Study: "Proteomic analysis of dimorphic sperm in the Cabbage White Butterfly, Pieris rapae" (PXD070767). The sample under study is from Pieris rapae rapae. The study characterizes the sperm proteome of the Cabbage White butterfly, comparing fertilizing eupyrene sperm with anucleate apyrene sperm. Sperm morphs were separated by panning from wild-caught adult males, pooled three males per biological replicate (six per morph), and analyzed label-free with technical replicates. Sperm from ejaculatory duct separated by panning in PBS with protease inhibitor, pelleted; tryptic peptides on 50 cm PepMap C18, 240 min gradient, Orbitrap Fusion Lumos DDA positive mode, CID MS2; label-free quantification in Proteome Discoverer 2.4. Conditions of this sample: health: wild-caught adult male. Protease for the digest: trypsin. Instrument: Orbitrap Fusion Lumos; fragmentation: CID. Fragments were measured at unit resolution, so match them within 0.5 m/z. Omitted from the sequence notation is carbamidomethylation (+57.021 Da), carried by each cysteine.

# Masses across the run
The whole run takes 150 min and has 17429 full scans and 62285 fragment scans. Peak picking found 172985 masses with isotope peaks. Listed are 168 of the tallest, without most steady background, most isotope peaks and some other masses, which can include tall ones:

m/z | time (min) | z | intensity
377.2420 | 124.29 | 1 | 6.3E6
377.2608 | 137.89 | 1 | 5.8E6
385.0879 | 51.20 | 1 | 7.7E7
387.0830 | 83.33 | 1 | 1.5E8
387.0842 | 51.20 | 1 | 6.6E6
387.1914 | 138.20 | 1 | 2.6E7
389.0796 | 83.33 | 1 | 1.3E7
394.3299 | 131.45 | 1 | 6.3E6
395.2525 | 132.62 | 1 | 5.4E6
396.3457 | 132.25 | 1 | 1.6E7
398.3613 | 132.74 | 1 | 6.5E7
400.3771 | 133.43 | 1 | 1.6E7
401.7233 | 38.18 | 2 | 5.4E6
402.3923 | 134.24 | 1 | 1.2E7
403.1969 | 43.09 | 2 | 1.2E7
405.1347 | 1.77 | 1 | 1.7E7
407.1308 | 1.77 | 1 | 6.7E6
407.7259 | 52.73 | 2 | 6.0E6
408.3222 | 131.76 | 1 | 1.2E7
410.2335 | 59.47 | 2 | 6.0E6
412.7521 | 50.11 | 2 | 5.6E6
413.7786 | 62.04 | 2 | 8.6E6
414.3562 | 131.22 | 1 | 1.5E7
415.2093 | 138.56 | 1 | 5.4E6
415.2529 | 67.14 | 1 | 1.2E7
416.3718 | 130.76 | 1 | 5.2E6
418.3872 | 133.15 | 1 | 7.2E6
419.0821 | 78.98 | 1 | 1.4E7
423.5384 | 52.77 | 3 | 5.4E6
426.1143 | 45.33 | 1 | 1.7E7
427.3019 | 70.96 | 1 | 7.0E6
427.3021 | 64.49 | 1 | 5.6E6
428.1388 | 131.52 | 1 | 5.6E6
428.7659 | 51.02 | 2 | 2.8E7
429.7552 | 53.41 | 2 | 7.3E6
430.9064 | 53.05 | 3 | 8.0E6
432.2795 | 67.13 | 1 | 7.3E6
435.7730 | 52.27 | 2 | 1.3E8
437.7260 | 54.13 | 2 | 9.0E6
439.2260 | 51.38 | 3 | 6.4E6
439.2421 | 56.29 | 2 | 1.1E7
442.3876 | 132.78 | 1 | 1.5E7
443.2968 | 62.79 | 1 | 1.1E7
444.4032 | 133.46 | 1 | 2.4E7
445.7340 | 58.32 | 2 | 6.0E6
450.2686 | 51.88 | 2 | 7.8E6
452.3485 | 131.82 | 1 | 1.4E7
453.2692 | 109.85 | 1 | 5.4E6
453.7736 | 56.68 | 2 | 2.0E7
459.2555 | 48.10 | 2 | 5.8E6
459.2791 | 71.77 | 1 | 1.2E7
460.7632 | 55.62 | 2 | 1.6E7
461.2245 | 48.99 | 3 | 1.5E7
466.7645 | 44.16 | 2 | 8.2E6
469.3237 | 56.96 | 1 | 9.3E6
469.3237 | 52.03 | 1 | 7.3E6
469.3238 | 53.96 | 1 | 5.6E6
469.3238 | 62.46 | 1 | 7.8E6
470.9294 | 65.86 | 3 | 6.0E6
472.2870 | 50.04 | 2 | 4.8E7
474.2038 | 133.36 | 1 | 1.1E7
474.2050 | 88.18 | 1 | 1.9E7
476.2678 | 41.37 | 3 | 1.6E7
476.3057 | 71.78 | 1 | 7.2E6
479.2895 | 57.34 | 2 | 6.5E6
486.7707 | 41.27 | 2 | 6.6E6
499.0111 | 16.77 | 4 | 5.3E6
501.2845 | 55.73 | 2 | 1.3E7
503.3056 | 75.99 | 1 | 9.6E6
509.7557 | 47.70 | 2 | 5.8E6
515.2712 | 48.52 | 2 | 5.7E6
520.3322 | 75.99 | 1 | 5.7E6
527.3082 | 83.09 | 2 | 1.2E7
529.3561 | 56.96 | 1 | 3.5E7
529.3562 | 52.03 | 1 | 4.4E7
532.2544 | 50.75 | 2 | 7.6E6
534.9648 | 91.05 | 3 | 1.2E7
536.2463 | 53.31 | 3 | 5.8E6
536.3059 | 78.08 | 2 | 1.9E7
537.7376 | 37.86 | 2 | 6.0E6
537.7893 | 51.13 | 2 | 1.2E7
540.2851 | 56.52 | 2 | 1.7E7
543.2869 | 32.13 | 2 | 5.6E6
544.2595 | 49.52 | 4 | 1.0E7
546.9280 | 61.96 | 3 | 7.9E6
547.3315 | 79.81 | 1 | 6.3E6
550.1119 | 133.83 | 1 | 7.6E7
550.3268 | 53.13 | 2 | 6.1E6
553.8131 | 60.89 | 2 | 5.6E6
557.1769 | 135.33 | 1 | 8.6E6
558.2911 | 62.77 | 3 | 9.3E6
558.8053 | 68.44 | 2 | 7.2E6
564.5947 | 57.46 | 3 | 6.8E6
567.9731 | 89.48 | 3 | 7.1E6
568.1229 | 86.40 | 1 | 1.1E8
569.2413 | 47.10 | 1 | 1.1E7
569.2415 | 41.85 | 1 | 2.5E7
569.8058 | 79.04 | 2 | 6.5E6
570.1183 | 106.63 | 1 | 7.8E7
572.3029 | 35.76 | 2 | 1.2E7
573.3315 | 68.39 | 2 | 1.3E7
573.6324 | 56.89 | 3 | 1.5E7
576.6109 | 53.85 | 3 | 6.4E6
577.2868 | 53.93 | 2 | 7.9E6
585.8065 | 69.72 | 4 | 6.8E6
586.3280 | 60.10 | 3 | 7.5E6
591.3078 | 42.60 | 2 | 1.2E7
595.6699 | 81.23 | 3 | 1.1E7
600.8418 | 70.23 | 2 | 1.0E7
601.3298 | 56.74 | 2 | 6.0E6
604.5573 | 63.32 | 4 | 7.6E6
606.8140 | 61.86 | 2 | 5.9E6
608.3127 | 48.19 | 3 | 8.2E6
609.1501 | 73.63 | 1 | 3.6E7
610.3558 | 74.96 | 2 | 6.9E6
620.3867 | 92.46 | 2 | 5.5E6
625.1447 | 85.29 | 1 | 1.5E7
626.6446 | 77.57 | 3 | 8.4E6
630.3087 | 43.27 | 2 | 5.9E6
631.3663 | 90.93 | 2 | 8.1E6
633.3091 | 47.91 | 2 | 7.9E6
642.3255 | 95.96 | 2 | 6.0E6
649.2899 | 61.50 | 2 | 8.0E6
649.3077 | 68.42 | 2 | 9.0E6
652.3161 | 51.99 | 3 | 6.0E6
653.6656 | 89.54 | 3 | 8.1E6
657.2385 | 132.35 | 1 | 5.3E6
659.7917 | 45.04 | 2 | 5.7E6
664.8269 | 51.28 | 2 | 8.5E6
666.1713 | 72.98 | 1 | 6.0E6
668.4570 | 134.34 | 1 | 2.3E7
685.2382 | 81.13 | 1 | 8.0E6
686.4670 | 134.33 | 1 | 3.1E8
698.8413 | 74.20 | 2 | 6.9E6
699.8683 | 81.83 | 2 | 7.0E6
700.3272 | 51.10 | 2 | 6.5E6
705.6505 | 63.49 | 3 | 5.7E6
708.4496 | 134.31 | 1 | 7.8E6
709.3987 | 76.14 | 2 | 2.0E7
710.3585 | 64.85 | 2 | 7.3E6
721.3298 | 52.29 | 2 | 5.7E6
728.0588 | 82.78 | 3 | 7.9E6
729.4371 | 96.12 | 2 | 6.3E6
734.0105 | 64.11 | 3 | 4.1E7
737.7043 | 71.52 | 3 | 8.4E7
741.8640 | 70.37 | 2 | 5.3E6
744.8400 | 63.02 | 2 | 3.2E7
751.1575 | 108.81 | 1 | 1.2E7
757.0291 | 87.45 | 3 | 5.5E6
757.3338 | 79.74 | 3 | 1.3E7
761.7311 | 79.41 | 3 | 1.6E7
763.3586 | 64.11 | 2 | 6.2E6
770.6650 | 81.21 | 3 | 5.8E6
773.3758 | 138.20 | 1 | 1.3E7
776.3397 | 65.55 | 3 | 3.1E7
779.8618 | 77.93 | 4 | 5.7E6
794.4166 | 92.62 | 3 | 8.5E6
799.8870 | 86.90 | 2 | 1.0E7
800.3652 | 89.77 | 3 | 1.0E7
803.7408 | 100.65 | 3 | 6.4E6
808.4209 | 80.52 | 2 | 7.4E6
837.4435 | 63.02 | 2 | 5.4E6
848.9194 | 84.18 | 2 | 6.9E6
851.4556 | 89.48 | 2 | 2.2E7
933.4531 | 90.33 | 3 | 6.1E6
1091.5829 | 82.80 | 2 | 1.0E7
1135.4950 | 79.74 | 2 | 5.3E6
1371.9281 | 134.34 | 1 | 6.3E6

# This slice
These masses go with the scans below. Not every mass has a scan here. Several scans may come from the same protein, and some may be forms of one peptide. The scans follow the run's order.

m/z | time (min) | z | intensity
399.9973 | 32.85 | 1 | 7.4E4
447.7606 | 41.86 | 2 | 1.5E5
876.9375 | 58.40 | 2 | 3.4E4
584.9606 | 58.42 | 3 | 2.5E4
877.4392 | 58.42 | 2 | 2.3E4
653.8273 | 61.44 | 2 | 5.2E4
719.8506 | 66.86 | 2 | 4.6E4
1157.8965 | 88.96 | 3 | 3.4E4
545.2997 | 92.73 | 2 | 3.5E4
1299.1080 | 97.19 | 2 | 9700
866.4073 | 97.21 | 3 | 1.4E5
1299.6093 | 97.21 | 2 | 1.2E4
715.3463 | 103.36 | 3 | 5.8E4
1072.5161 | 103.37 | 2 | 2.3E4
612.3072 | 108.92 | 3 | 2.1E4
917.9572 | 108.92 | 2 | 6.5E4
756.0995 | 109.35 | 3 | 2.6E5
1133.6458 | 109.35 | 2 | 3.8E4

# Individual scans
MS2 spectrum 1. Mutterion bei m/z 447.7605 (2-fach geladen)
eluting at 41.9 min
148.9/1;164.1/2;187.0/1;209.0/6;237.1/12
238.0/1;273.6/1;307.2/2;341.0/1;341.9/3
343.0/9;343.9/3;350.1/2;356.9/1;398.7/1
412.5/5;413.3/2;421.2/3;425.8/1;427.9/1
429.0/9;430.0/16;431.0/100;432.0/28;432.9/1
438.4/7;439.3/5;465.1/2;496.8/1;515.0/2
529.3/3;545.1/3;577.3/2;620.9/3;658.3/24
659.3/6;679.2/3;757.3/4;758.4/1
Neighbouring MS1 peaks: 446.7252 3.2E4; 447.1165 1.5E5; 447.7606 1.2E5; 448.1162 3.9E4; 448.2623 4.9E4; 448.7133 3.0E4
Peak labels: {"y4+": 430.0, "y5+": 545.1, "y6+": 658.3, "y7+": 757.3, "b2+": 237.1, "y3-NH3+": 341.9, "a2+": 209.0, "y6+ isotope": 659.3, "y7+ isotope": 758.4}
Candidate: HVIDALAR (confidence 98%)
Source protein: Mitochondrial 2-oxoglutarate/malate carrier protein (PMACD_LOCUS9392, A0A821TQG0, Pieris macdunnoughi)

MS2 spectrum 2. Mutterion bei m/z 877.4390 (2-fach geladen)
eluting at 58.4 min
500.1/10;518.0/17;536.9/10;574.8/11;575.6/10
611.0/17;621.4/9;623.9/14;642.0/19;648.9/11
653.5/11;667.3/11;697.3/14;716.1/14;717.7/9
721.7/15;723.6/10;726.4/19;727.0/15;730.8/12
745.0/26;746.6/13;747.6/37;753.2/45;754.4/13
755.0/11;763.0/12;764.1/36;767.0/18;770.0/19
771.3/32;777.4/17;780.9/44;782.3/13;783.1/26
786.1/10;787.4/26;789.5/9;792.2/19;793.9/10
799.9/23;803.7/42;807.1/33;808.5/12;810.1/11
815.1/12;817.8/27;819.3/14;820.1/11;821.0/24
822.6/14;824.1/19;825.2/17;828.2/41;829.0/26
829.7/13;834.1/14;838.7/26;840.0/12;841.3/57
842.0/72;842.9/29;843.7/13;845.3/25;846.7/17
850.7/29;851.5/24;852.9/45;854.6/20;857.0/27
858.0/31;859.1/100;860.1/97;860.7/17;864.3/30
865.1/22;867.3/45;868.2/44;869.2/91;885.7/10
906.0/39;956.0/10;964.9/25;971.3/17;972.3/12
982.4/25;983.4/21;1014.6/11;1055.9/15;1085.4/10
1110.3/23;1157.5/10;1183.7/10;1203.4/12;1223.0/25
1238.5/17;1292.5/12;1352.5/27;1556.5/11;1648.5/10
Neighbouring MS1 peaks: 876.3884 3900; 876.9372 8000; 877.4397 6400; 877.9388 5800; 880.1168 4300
Peak labels: {"y4+": 518.0, "y6+": 782.3, "y7+": 869.2, "y8+": 982.4, "y9+": 1110.3, "y11+": 1238.5, "y12+": 1352.5, "y13++": 726.4, "y15++": 841.3, "b8+": 771.3, "b10+": 971.3, "y4-H2O+": 500.1, "b10+ isotope": 972.3}
Candidate: AMVVNGAQLSTYQQSR isolated at M+1 (confidence 99%)
Source protein: Mitochondrial 2-oxoglutarate/malate carrier protein (PMACD_LOCUS9392, A0A821TQG0, Pieris macdunnoughi)

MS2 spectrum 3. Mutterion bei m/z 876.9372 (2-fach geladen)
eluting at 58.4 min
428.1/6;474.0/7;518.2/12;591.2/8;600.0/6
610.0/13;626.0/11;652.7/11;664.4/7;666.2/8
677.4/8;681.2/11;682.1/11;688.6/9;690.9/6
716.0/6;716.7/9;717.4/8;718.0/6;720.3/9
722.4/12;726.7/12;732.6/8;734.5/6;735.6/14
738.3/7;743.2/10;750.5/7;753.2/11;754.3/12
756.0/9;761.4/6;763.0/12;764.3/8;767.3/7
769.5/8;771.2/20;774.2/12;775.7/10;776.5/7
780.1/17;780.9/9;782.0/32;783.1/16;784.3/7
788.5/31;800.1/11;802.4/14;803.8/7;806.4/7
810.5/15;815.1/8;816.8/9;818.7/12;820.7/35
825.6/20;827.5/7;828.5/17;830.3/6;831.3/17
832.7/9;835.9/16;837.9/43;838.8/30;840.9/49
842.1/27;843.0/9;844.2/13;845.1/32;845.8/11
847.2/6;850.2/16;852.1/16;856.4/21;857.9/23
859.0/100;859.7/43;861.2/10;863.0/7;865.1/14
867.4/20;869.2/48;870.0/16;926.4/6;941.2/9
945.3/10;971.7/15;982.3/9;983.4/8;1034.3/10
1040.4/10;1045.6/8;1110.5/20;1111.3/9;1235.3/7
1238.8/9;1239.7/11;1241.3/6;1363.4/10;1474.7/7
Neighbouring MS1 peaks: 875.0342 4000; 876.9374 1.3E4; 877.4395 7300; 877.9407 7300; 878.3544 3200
Peak labels: {"y4+": 518.2, "y5+": 681.2, "y6+": 782.0, "y7+": 869.2, "y8+": 982.3, "y9+": 1110.5, "y10++": 591.2, "b8+": 771.2, "b12+": 1235.3, "b13+": 1363.4, "y7-NH3+": 852.1, "b7-NH3+": 626.0, "b8-H2O+": 753.2, "b14-NH3+": 1474.7, "y6+ isotope": 783.1, "y7+ isotope": 870.0}
Candidate: AMVVNGAQLSTYQQSR (confidence 99%)
Source protein: Mitochondrial 2-oxoglutarate/malate carrier protein (PMACD_LOCUS9392, A0A821TQG0, Pieris macdunnoughi)

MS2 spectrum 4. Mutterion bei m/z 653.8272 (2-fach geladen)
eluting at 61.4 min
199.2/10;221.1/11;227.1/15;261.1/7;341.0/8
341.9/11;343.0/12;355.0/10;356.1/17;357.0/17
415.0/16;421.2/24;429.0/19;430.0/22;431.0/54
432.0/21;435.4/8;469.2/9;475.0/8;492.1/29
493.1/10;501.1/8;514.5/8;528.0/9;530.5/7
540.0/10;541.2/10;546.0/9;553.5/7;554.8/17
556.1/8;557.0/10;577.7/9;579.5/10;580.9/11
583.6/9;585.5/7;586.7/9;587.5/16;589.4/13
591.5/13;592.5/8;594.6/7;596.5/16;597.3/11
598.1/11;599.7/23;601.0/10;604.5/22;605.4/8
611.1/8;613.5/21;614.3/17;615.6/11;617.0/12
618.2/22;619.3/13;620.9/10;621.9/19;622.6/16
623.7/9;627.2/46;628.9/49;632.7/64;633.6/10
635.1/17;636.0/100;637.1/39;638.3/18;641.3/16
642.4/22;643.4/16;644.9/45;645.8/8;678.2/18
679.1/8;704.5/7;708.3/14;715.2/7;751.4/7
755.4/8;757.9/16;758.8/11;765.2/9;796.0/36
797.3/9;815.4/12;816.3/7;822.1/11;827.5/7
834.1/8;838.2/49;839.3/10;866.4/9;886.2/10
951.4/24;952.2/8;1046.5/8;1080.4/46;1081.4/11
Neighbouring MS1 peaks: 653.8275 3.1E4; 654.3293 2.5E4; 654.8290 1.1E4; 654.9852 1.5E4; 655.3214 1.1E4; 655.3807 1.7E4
Peak labels: {"y2+": 261.1, "y3+": 421.2, "y4+": 492.1, "y6+": 678.2, "y7+": 838.2, "y8+": 951.4, "y9+": 1080.4, "b2+": 227.1, "b3+": 356.1, "b4+": 469.2, "b7+": 815.4, "b9+": 1046.5, "y4-NH3+": 475.0, "b7-H2O+": 797.3, "precursor-H2O++": 644.9, "y4+ isotope": 493.1, "y6+ isotope": 679.1, "b7+ isotope": 816.3, "y7+ isotope": 839.3, "y8+ isotope": 952.2, "y9+ isotope": 1081.4}
Candidate: ILELCSVACNK (confidence 99%)
Source protein: Serine hydroxymethyltransferase (PIBRA_LOCUS883, A0A9P0WZE2, Pieris brassicae)

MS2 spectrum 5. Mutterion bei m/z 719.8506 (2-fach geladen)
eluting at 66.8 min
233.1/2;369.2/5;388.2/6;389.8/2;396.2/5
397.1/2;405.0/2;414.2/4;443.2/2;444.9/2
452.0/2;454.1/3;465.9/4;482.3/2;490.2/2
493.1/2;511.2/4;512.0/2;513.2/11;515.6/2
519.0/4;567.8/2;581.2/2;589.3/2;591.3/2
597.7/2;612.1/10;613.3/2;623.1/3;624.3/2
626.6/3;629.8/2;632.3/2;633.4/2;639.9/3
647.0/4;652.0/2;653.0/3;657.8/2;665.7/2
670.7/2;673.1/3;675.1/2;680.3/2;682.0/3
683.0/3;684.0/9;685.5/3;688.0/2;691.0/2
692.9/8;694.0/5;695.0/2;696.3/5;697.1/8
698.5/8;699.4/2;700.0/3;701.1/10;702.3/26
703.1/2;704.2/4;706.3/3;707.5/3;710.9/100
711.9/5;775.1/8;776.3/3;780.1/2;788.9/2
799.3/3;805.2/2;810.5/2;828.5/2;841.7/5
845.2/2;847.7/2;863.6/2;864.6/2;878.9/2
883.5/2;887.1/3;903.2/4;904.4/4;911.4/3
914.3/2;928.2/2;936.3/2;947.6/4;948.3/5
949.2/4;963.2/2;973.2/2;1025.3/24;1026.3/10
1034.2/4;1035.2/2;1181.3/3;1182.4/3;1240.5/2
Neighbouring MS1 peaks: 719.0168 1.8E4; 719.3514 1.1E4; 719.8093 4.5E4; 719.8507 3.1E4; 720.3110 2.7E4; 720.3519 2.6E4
Peak labels: {"y5+": 652.0, "y6+": 799.3, "y7+": 928.2, "y8+": 1025.3, "y8++": 513.2, "b4+": 414.2, "b5+": 511.2, "y7-NH3+": 911.4, "b4-H2O+": 396.2, "b5-H2O+": 493.1, "a6+ or y10-NH3++": 612.1, "precursor-H2O++": 710.9, "b5+ isotope": 512.0, "y8+ isotope": 1026.3}
Candidate: QATLPEFADYQR (confidence 99%)
Source protein: Serine hydroxymethyltransferase (PIBRA_LOCUS883, A0A9P0WZE2, Pieris brassicae)

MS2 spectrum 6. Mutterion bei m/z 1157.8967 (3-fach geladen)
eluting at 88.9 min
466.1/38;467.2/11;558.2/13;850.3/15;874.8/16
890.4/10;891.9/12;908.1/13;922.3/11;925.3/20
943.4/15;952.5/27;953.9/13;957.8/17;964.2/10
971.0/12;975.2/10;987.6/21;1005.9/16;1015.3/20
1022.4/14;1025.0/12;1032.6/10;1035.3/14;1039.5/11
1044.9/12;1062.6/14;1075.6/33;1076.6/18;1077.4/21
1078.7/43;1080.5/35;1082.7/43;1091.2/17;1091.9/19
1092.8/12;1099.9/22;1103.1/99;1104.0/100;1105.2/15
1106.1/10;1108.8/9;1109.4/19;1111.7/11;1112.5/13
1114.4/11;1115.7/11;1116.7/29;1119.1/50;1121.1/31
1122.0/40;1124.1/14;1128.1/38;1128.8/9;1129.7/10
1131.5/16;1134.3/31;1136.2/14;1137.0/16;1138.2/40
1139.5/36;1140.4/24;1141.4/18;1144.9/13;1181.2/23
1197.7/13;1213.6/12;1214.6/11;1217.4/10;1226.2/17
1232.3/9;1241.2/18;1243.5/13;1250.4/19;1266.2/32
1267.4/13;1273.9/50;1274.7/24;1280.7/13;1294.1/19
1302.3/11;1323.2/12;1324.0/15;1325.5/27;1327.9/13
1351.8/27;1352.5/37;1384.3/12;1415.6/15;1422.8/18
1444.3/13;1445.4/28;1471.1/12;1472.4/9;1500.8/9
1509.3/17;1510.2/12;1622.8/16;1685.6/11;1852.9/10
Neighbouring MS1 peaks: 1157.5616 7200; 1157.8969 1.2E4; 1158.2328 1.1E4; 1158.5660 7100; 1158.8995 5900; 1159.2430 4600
Peak labels: {"y4+": 466.1, "y8+": 850.3, "y10+": 1114.4, "y21++": 1103.1, "y24++": 1273.9, "y25++": 1323.2, "y26++": 1351.8, "y27++": 1444.3, "b8+": 925.3, "b10+": 1138.2, "b11+": 1266.2, "b21++": 1129.7, "b8-NH3+": 908.1, "y4+ isotope": 467.2, "b11+ isotope": 1267.4}
Candidate: LNPEEWGVNVQPYSGSPANFAVYTGVVEPHGR isolated at M+1 (confidence 90%)
Source protein: Serine hydroxymethyltransferase (PIBRA_LOCUS883, A0A9P0WZE2, Pieris brassicae)

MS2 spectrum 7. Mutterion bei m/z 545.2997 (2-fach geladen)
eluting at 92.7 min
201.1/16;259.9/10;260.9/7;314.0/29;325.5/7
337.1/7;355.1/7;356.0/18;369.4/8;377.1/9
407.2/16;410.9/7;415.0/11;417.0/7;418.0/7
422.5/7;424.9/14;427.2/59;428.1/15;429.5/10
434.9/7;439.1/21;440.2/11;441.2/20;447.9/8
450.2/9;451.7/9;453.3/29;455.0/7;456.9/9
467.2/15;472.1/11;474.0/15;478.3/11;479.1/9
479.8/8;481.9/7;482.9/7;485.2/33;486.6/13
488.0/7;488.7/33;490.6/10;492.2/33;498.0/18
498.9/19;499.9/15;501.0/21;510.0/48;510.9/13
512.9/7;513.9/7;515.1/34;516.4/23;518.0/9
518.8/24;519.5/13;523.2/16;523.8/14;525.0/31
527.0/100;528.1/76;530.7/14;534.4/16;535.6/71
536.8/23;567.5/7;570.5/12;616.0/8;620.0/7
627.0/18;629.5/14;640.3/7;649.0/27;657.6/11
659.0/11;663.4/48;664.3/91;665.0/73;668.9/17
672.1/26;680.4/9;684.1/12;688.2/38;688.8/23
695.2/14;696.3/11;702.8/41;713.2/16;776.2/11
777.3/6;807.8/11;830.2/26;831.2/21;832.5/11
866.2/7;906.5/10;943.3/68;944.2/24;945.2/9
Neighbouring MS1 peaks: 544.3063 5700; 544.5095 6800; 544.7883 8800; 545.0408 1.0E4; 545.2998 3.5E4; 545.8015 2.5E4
Peak labels: {"y2+": 259.9, "y3+": 407.2, "y5+": 663.4, "y8++": 488.7, "b3+": 314.0, "b4+": 427.2, "b8+": 943.3, "b4+ isotope": 428.1, "b8+ isotope": 944.2}
Candidate: (+42.01)-AAEIQQFIK (confidence 99%)
Source protein: Glutaredoxin-2, mitochondrial (PIBRA_LOCUS6658, A0A9P0XBF0, Pieris brassicae)

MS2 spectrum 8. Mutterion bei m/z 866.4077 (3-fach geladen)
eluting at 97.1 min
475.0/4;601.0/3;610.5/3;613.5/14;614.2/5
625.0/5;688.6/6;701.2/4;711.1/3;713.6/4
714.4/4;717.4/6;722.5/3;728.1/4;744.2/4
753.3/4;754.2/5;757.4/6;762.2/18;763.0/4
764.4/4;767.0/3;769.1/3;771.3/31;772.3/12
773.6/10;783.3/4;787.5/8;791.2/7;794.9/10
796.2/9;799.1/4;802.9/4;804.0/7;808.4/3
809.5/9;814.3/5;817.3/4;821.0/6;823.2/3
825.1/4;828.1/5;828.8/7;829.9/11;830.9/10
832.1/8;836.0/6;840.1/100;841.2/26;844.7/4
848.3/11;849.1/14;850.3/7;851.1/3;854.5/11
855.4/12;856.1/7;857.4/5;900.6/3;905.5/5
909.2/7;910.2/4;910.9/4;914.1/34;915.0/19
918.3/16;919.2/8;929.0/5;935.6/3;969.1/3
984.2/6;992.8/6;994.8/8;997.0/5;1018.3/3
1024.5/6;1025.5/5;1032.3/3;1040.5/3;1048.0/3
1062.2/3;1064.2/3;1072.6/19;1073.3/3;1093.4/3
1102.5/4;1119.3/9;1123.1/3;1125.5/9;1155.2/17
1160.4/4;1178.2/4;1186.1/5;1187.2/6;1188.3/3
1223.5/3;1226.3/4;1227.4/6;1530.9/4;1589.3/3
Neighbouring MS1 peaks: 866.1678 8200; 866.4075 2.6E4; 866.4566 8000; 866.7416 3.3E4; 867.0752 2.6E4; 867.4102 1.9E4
Peak labels: {"y8+": 771.3, "y9+": 918.3, "y14++": 787.5, "b7+": 762.2, "b14++": 840.1, "b15++": 914.1, "b17++": 992.8, "b20++": 1155.2, "y8-H2O+": 753.3, "y8-NH3+": 754.2, "b7-H2O+": 744.2, "y20-NH3++ or y20-H2O++": 1125.5, "y8+ isotope": 772.3, "y9+ isotope": 919.2}
Candidate: LGCFNAVFDYYQSNFGTPNLAAK (confidence 90%)
Source protein: Mitochondrial 2-oxoglutarate/malate carrier protein (PMACD_LOCUS9392, A0A821TQG0, Pieris macdunnoughi)

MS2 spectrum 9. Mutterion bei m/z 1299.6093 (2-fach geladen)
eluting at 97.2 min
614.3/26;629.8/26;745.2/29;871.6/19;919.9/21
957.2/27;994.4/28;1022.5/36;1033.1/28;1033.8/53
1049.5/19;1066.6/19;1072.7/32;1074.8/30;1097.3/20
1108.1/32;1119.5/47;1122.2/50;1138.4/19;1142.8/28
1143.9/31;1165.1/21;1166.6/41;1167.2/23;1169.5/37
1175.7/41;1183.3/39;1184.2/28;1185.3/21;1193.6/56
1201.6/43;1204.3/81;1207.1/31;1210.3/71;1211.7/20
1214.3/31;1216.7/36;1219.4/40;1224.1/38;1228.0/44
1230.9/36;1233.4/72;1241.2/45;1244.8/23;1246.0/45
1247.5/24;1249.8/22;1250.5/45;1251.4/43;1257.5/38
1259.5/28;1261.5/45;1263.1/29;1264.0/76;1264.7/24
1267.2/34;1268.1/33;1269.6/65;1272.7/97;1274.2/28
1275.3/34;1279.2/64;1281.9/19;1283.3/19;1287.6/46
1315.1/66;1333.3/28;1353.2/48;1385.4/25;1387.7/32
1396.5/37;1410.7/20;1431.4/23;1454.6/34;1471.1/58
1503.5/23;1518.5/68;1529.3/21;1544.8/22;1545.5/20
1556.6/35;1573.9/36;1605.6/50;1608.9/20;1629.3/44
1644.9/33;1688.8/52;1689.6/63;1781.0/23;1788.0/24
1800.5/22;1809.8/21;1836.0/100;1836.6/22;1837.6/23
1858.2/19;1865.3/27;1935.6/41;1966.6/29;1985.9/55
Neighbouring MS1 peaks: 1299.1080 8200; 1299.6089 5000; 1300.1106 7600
Peak labels: {"y11+": 1119.5, "y12+": 1247.5, "y13+": 1410.7, "y14+": 1573.9, "y15+": 1688.8, "y16+": 1836.0, "y21++": 1214.3, "b7-NH3+": 745.2, "b10-H2O+": 1169.5, "b15-NH3+": 1809.8, "y15+ isotope": 1689.6}
Candidate: LGCFNAVFDYYQSNFGTPNLAAK isolated at M+1 (confidence 85%); or anything else (confidence 15%)
Source protein: Mitochondrial 2-oxoglutarate/malate carrier protein (PMACD_LOCUS9392, A0A821TQG0, Pieris macdunnoughi)

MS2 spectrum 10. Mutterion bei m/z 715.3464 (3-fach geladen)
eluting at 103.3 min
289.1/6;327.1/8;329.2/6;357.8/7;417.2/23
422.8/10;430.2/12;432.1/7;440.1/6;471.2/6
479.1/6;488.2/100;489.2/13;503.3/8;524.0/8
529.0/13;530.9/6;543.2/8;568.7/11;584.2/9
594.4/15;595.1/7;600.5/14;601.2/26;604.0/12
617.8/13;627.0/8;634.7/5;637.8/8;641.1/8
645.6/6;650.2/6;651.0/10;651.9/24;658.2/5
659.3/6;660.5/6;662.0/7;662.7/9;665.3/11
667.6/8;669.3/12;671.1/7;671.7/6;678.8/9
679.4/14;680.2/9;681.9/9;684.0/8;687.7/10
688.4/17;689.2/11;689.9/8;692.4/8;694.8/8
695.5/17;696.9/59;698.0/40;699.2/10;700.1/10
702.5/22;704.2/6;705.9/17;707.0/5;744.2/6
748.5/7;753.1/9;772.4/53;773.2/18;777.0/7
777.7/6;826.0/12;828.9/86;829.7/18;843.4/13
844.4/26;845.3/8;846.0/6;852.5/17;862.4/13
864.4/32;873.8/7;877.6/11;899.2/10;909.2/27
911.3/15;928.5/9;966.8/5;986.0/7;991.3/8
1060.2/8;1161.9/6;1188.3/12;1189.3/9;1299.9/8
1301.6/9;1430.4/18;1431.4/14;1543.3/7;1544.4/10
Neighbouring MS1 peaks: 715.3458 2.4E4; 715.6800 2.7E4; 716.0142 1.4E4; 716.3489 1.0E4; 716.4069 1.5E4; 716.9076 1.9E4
Peak labels: {"y2+": 289.1, "y3+": 417.2, "y4+": 488.2, "y5+": 601.2, "y6++": 357.8, "y7+": 843.4, "y9++": 543.2, "y14++": 852.5, "y16++": 909.2, "b2+": 327.1, "b6+": 684.0, "b10+": 1188.3, "b11+": 1301.6, "b12+": 1430.4, "b13++": 772.4, "b14++": 828.9, "b15++": 864.4, "b16++": 928.5, "y4-NH3+": 471.2, "y5-NH3+": 584.2, "y4+ isotope": 489.2, "b10+ isotope": 1189.3, "b12+ isotope": 1431.4}
Candidate: YYGGNEFIDEIEILAQNR (confidence 99%)
Source protein: Serine hydroxymethyltransferase (PIBRA_LOCUS883, A0A9P0WZE2, Pieris brassicae)

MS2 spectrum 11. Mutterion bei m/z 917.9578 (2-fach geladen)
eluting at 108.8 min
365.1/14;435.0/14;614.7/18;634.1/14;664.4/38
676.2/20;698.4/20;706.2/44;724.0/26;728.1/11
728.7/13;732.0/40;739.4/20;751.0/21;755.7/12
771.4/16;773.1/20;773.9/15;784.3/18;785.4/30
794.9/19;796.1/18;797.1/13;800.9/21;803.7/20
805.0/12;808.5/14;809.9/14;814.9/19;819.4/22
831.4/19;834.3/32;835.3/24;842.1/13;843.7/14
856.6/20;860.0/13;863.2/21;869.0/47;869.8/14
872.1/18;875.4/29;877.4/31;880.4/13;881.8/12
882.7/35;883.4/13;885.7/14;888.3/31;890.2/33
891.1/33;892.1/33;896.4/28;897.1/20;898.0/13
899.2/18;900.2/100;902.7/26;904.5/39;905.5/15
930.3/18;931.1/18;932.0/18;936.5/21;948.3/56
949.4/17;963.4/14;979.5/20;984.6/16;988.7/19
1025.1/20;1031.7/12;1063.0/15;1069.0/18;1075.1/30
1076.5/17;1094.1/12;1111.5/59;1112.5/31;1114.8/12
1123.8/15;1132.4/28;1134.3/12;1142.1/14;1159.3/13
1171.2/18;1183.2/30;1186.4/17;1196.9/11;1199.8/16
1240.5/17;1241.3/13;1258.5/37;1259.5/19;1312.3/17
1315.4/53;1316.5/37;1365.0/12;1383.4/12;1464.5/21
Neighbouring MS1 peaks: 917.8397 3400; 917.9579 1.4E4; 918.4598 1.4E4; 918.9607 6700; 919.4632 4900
Peak labels: {"y3+": 435.0, "y6+": 664.4, "y8+": 834.3, "y9+": 948.3, "y10+": 1111.5, "y11+": 1258.5, "y12+": 1315.4, "y13++": 732.0, "y15++": 809.9, "b11+": 1171.2, "b7-H2O+": 706.2, "b12-H2O+ or y11-H2O+": 1240.5, "y9+ isotope": 949.4, "y10+ isotope": 1112.5, "y11+ isotope": 1259.5, "y12+ isotope": 1316.5}
Candidate: SEGVFGFYNGLSAALFR (confidence 99%)
Source protein: Mitochondrial 2-oxoglutarate/malate carrier protein (PMACD_LOCUS9392, A0A821TQG0, Pieris macdunnoughi)

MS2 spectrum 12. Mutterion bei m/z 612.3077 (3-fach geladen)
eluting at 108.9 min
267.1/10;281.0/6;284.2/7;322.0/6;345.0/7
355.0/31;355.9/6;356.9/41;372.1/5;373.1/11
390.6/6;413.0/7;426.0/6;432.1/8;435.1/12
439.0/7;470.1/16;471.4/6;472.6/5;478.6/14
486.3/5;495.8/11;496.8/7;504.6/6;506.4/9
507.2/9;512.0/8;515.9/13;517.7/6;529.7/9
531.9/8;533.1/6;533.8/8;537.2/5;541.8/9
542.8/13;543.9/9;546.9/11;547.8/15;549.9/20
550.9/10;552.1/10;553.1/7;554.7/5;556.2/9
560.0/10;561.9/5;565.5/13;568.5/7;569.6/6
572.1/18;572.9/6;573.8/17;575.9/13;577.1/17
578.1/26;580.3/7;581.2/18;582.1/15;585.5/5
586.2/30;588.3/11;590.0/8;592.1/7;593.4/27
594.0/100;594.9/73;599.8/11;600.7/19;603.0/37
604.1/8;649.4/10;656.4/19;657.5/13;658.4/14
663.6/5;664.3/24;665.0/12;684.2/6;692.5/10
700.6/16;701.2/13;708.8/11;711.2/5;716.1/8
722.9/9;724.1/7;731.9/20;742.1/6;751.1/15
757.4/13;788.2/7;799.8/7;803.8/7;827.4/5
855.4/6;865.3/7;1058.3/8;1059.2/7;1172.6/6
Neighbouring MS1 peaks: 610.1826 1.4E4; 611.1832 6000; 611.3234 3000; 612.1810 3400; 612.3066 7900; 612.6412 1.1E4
Peak labels: {"y2+": 322.0, "y4+": 506.4, "y6+": 664.3, "y10++": 556.2, "y12++": 658.4, "y13++": 731.9, "b4+": 373.1, "b10+": 1058.3, "b10++": 529.7, "b11++": 586.2, "b15++": 757.4, "b4-H2O+": 355.0, "b13-H2O++": 656.4, "y3+ or b8-H2O++": 435.1, "b6+ or y5+": 577.1, "b4-H2O+ isotope": 355.9}
Candidate: SEGVFGFYNGLSAALFR (confidence 90%)
Source protein: Mitochondrial 2-oxoglutarate/malate carrier protein (PMACD_LOCUS9392, A0A821TQG0, Pieris macdunnoughi)

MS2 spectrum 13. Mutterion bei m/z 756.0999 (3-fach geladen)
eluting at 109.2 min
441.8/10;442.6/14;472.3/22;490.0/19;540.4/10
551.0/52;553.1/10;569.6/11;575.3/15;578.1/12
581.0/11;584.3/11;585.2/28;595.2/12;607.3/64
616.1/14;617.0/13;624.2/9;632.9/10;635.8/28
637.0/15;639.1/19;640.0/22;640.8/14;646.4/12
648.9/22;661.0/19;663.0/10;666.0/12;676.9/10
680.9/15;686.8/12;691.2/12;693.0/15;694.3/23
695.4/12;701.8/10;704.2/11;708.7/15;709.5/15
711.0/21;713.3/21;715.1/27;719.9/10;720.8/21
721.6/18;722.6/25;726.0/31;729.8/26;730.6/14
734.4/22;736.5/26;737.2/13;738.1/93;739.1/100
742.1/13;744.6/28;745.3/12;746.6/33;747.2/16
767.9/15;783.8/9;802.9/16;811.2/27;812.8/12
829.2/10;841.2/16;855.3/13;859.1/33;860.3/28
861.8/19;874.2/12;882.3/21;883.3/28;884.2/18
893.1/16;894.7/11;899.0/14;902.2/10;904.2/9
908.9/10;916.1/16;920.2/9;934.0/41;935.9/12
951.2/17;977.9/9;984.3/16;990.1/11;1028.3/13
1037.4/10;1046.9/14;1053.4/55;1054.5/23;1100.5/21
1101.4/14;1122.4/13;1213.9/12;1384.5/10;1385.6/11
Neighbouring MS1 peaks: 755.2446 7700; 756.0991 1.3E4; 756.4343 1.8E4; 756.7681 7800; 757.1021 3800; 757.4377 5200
Peak labels: {"y4+": 472.3, "y5+": 585.2, "y8+": 882.3, "y10+": 1053.4, "y14++": 704.2, "y19++": 920.2, "b6+": 575.3, "b10+": 859.1, "b13+": 1100.5, "b13++": 551.0, "b14++": 607.3, "b15++": 635.8, "b16+": 1384.5, "b16++": 693.0, "b21++": 934.0, "b22++": 990.1, "b19++ or b10-H2O+": 841.2, "y10+ isotope": 1054.5, "b13+ isotope": 1101.4, "b16+ isotope": 1385.6}
Candidate: IGLGSFAGGVGALIGNPAEIALIR (confidence 90%)
Source protein: Mitochondrial 2-oxoglutarate/malate carrier protein (PMACD_LOCUS9392, A0A821TQG0, Pieris macdunnoughi)

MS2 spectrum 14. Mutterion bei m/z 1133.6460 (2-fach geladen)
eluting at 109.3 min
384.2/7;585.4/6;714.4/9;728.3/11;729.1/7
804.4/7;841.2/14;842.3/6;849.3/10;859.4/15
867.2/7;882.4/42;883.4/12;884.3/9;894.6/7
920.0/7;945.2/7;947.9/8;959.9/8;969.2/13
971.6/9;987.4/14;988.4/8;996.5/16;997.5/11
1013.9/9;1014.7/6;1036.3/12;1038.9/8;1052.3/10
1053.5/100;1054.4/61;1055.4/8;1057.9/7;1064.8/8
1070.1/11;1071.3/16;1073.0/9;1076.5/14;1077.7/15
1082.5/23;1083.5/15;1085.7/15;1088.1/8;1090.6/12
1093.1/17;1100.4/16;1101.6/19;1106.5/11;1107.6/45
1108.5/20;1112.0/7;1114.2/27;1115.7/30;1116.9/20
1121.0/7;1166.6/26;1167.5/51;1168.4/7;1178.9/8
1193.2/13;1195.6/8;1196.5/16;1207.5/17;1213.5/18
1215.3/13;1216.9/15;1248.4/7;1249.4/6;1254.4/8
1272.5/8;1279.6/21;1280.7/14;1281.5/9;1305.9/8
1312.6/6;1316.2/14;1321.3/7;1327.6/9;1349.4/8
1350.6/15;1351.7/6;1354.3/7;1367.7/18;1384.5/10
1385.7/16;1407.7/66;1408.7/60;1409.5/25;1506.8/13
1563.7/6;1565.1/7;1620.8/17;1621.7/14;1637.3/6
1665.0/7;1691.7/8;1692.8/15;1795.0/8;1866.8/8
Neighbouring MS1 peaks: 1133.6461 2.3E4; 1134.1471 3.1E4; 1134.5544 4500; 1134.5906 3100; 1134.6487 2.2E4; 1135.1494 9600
The same neutral mass as scan 13, in a different charge state and at about the same time. Shared peaks include scan 13's b10+, b13+, b16+, y5+, y8+, y10+ and y19++.
Peak labels: {"y5+": 585.4, "y6+": 714.4, "y8+": 882.4, "y9+": 996.5, "y10+": 1053.5, "y11+": 1166.6, "y12+": 1279.6, "y13+": 1350.6, "y14+": 1407.7, "y15+": 1506.8, "y16+": 1563.7, "y17+": 1620.8, "y18+": 1691.7, "y19++": 920.0, "b10+": 859.4, "b12+": 987.4, "b13+": 1100.4, "b14+": 1213.5, "b16+": 1384.5, "b20+": 1795.0, "y3-NH3+": 384.2, "b13-H2O+": 1082.5, "b14-H2O+": 1195.6, "y8+ isotope": 883.4, "b12+ isotope": 988.4, "y9+ isotope": 997.5, "y10+ isotope": 1054.4, "b13-H2O+ isotope": 1083.5, "y12+ isotope": 1280.7, "y13+ isotope": 1351.7, "y14+ isotope": 1408.7, "y17+ isotope": 1621.7}
Candidate: IGLGSFAGGVGALIGNPAEIALIR (confidence 99%)
Source protein: Mitochondrial 2-oxoglutarate/malate carrier protein (PMACD_LOCUS9392, A0A821TQG0, Pieris macdunnoughi)

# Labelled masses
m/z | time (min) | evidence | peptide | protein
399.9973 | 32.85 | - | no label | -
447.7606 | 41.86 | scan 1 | HVIDALAR | Mitochondrial 2-oxoglutarate/malate carrier protein (A0A821TQG0)
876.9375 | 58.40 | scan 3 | AMVVNGAQLSTYQQSR | Mitochondrial 2-oxoglutarate/malate carrier protein (A0A821TQG0)
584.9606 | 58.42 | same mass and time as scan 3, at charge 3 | AMVVNGAQLSTYQQSR | Mitochondrial 2-oxoglutarate/malate carrier protein (A0A821TQG0)
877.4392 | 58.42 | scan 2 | AMVVNGAQLSTYQQSR isolated at M+1 | Mitochondrial 2-oxoglutarate/malate carrier protein (A0A821TQG0)
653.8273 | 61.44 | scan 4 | ILELCSVACNK | Serine hydroxymethyltransferase (A0A9P0WZE2)
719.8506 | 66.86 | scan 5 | QATLPEFADYQR | Serine hydroxymethyltransferase (A0A9P0WZE2)
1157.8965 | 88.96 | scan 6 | LNPEEWGVNVQPYSGSPANFAVYTGVVEPHGR isolated at M+1 | Serine hydroxymethyltransferase (A0A9P0WZE2)
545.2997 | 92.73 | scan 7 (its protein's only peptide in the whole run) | (+42.01)-AAEIQQFIK | Glutaredoxin-2, mitochondrial (A0A9P0XBF0) (rests on one peptide)
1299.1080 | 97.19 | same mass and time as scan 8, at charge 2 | LGCFNAVFDYYQSNFGTPNLAAK | Mitochondrial 2-oxoglutarate/malate carrier protein (A0A821TQG0)
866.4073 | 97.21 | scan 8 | LGCFNAVFDYYQSNFGTPNLAAK | Mitochondrial 2-oxoglutarate/malate carrier protein (A0A821TQG0)
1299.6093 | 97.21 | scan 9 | LGCFNAVFDYYQSNFGTPNLAAK isolated at M+1 | Mitochondrial 2-oxoglutarate/malate carrier protein (A0A821TQG0)
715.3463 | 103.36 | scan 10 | YYGGNEFIDEIEILAQNR | Serine hydroxymethyltransferase (A0A9P0WZE2)
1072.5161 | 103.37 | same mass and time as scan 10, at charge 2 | YYGGNEFIDEIEILAQNR | Serine hydroxymethyltransferase (A0A9P0WZE2)
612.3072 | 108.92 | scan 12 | SEGVFGFYNGLSAALFR | Mitochondrial 2-oxoglutarate/malate carrier protein (A0A821TQG0)
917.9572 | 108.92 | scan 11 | SEGVFGFYNGLSAALFR | Mitochondrial 2-oxoglutarate/malate carrier protein (A0A821TQG0)
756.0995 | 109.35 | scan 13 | IGLGSFAGGVGALIGNPAEIALIR | Mitochondrial 2-oxoglutarate/malate carrier protein (A0A821TQG0)
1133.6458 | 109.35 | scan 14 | IGLGSFAGGVGALIGNPAEIALIR | Mitochondrial 2-oxoglutarate/malate carrier protein (A0A821TQG0)

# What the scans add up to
- Scans 1, 2, 3, 8, 9, 11, 12, 13 and 14: 5 peptides of Mitochondrial 2-oxoglutarate/malate carrier protein (PMACD_LOCUS9392, A0A821TQG0, Pieris macdunnoughi). These scans cover residues 61-77, 86-132, 149-156 and 177-192 of its 289 residues.
- Scans 4, 5, 6 and 10: 4 peptides of Serine hydroxymethyltransferase (PIBRA_LOCUS883, A0A9P0WZE2, Pieris brassicae). These scans cover residues 116-133, 140-171, 351-362 and 409-419 of its 515 residues.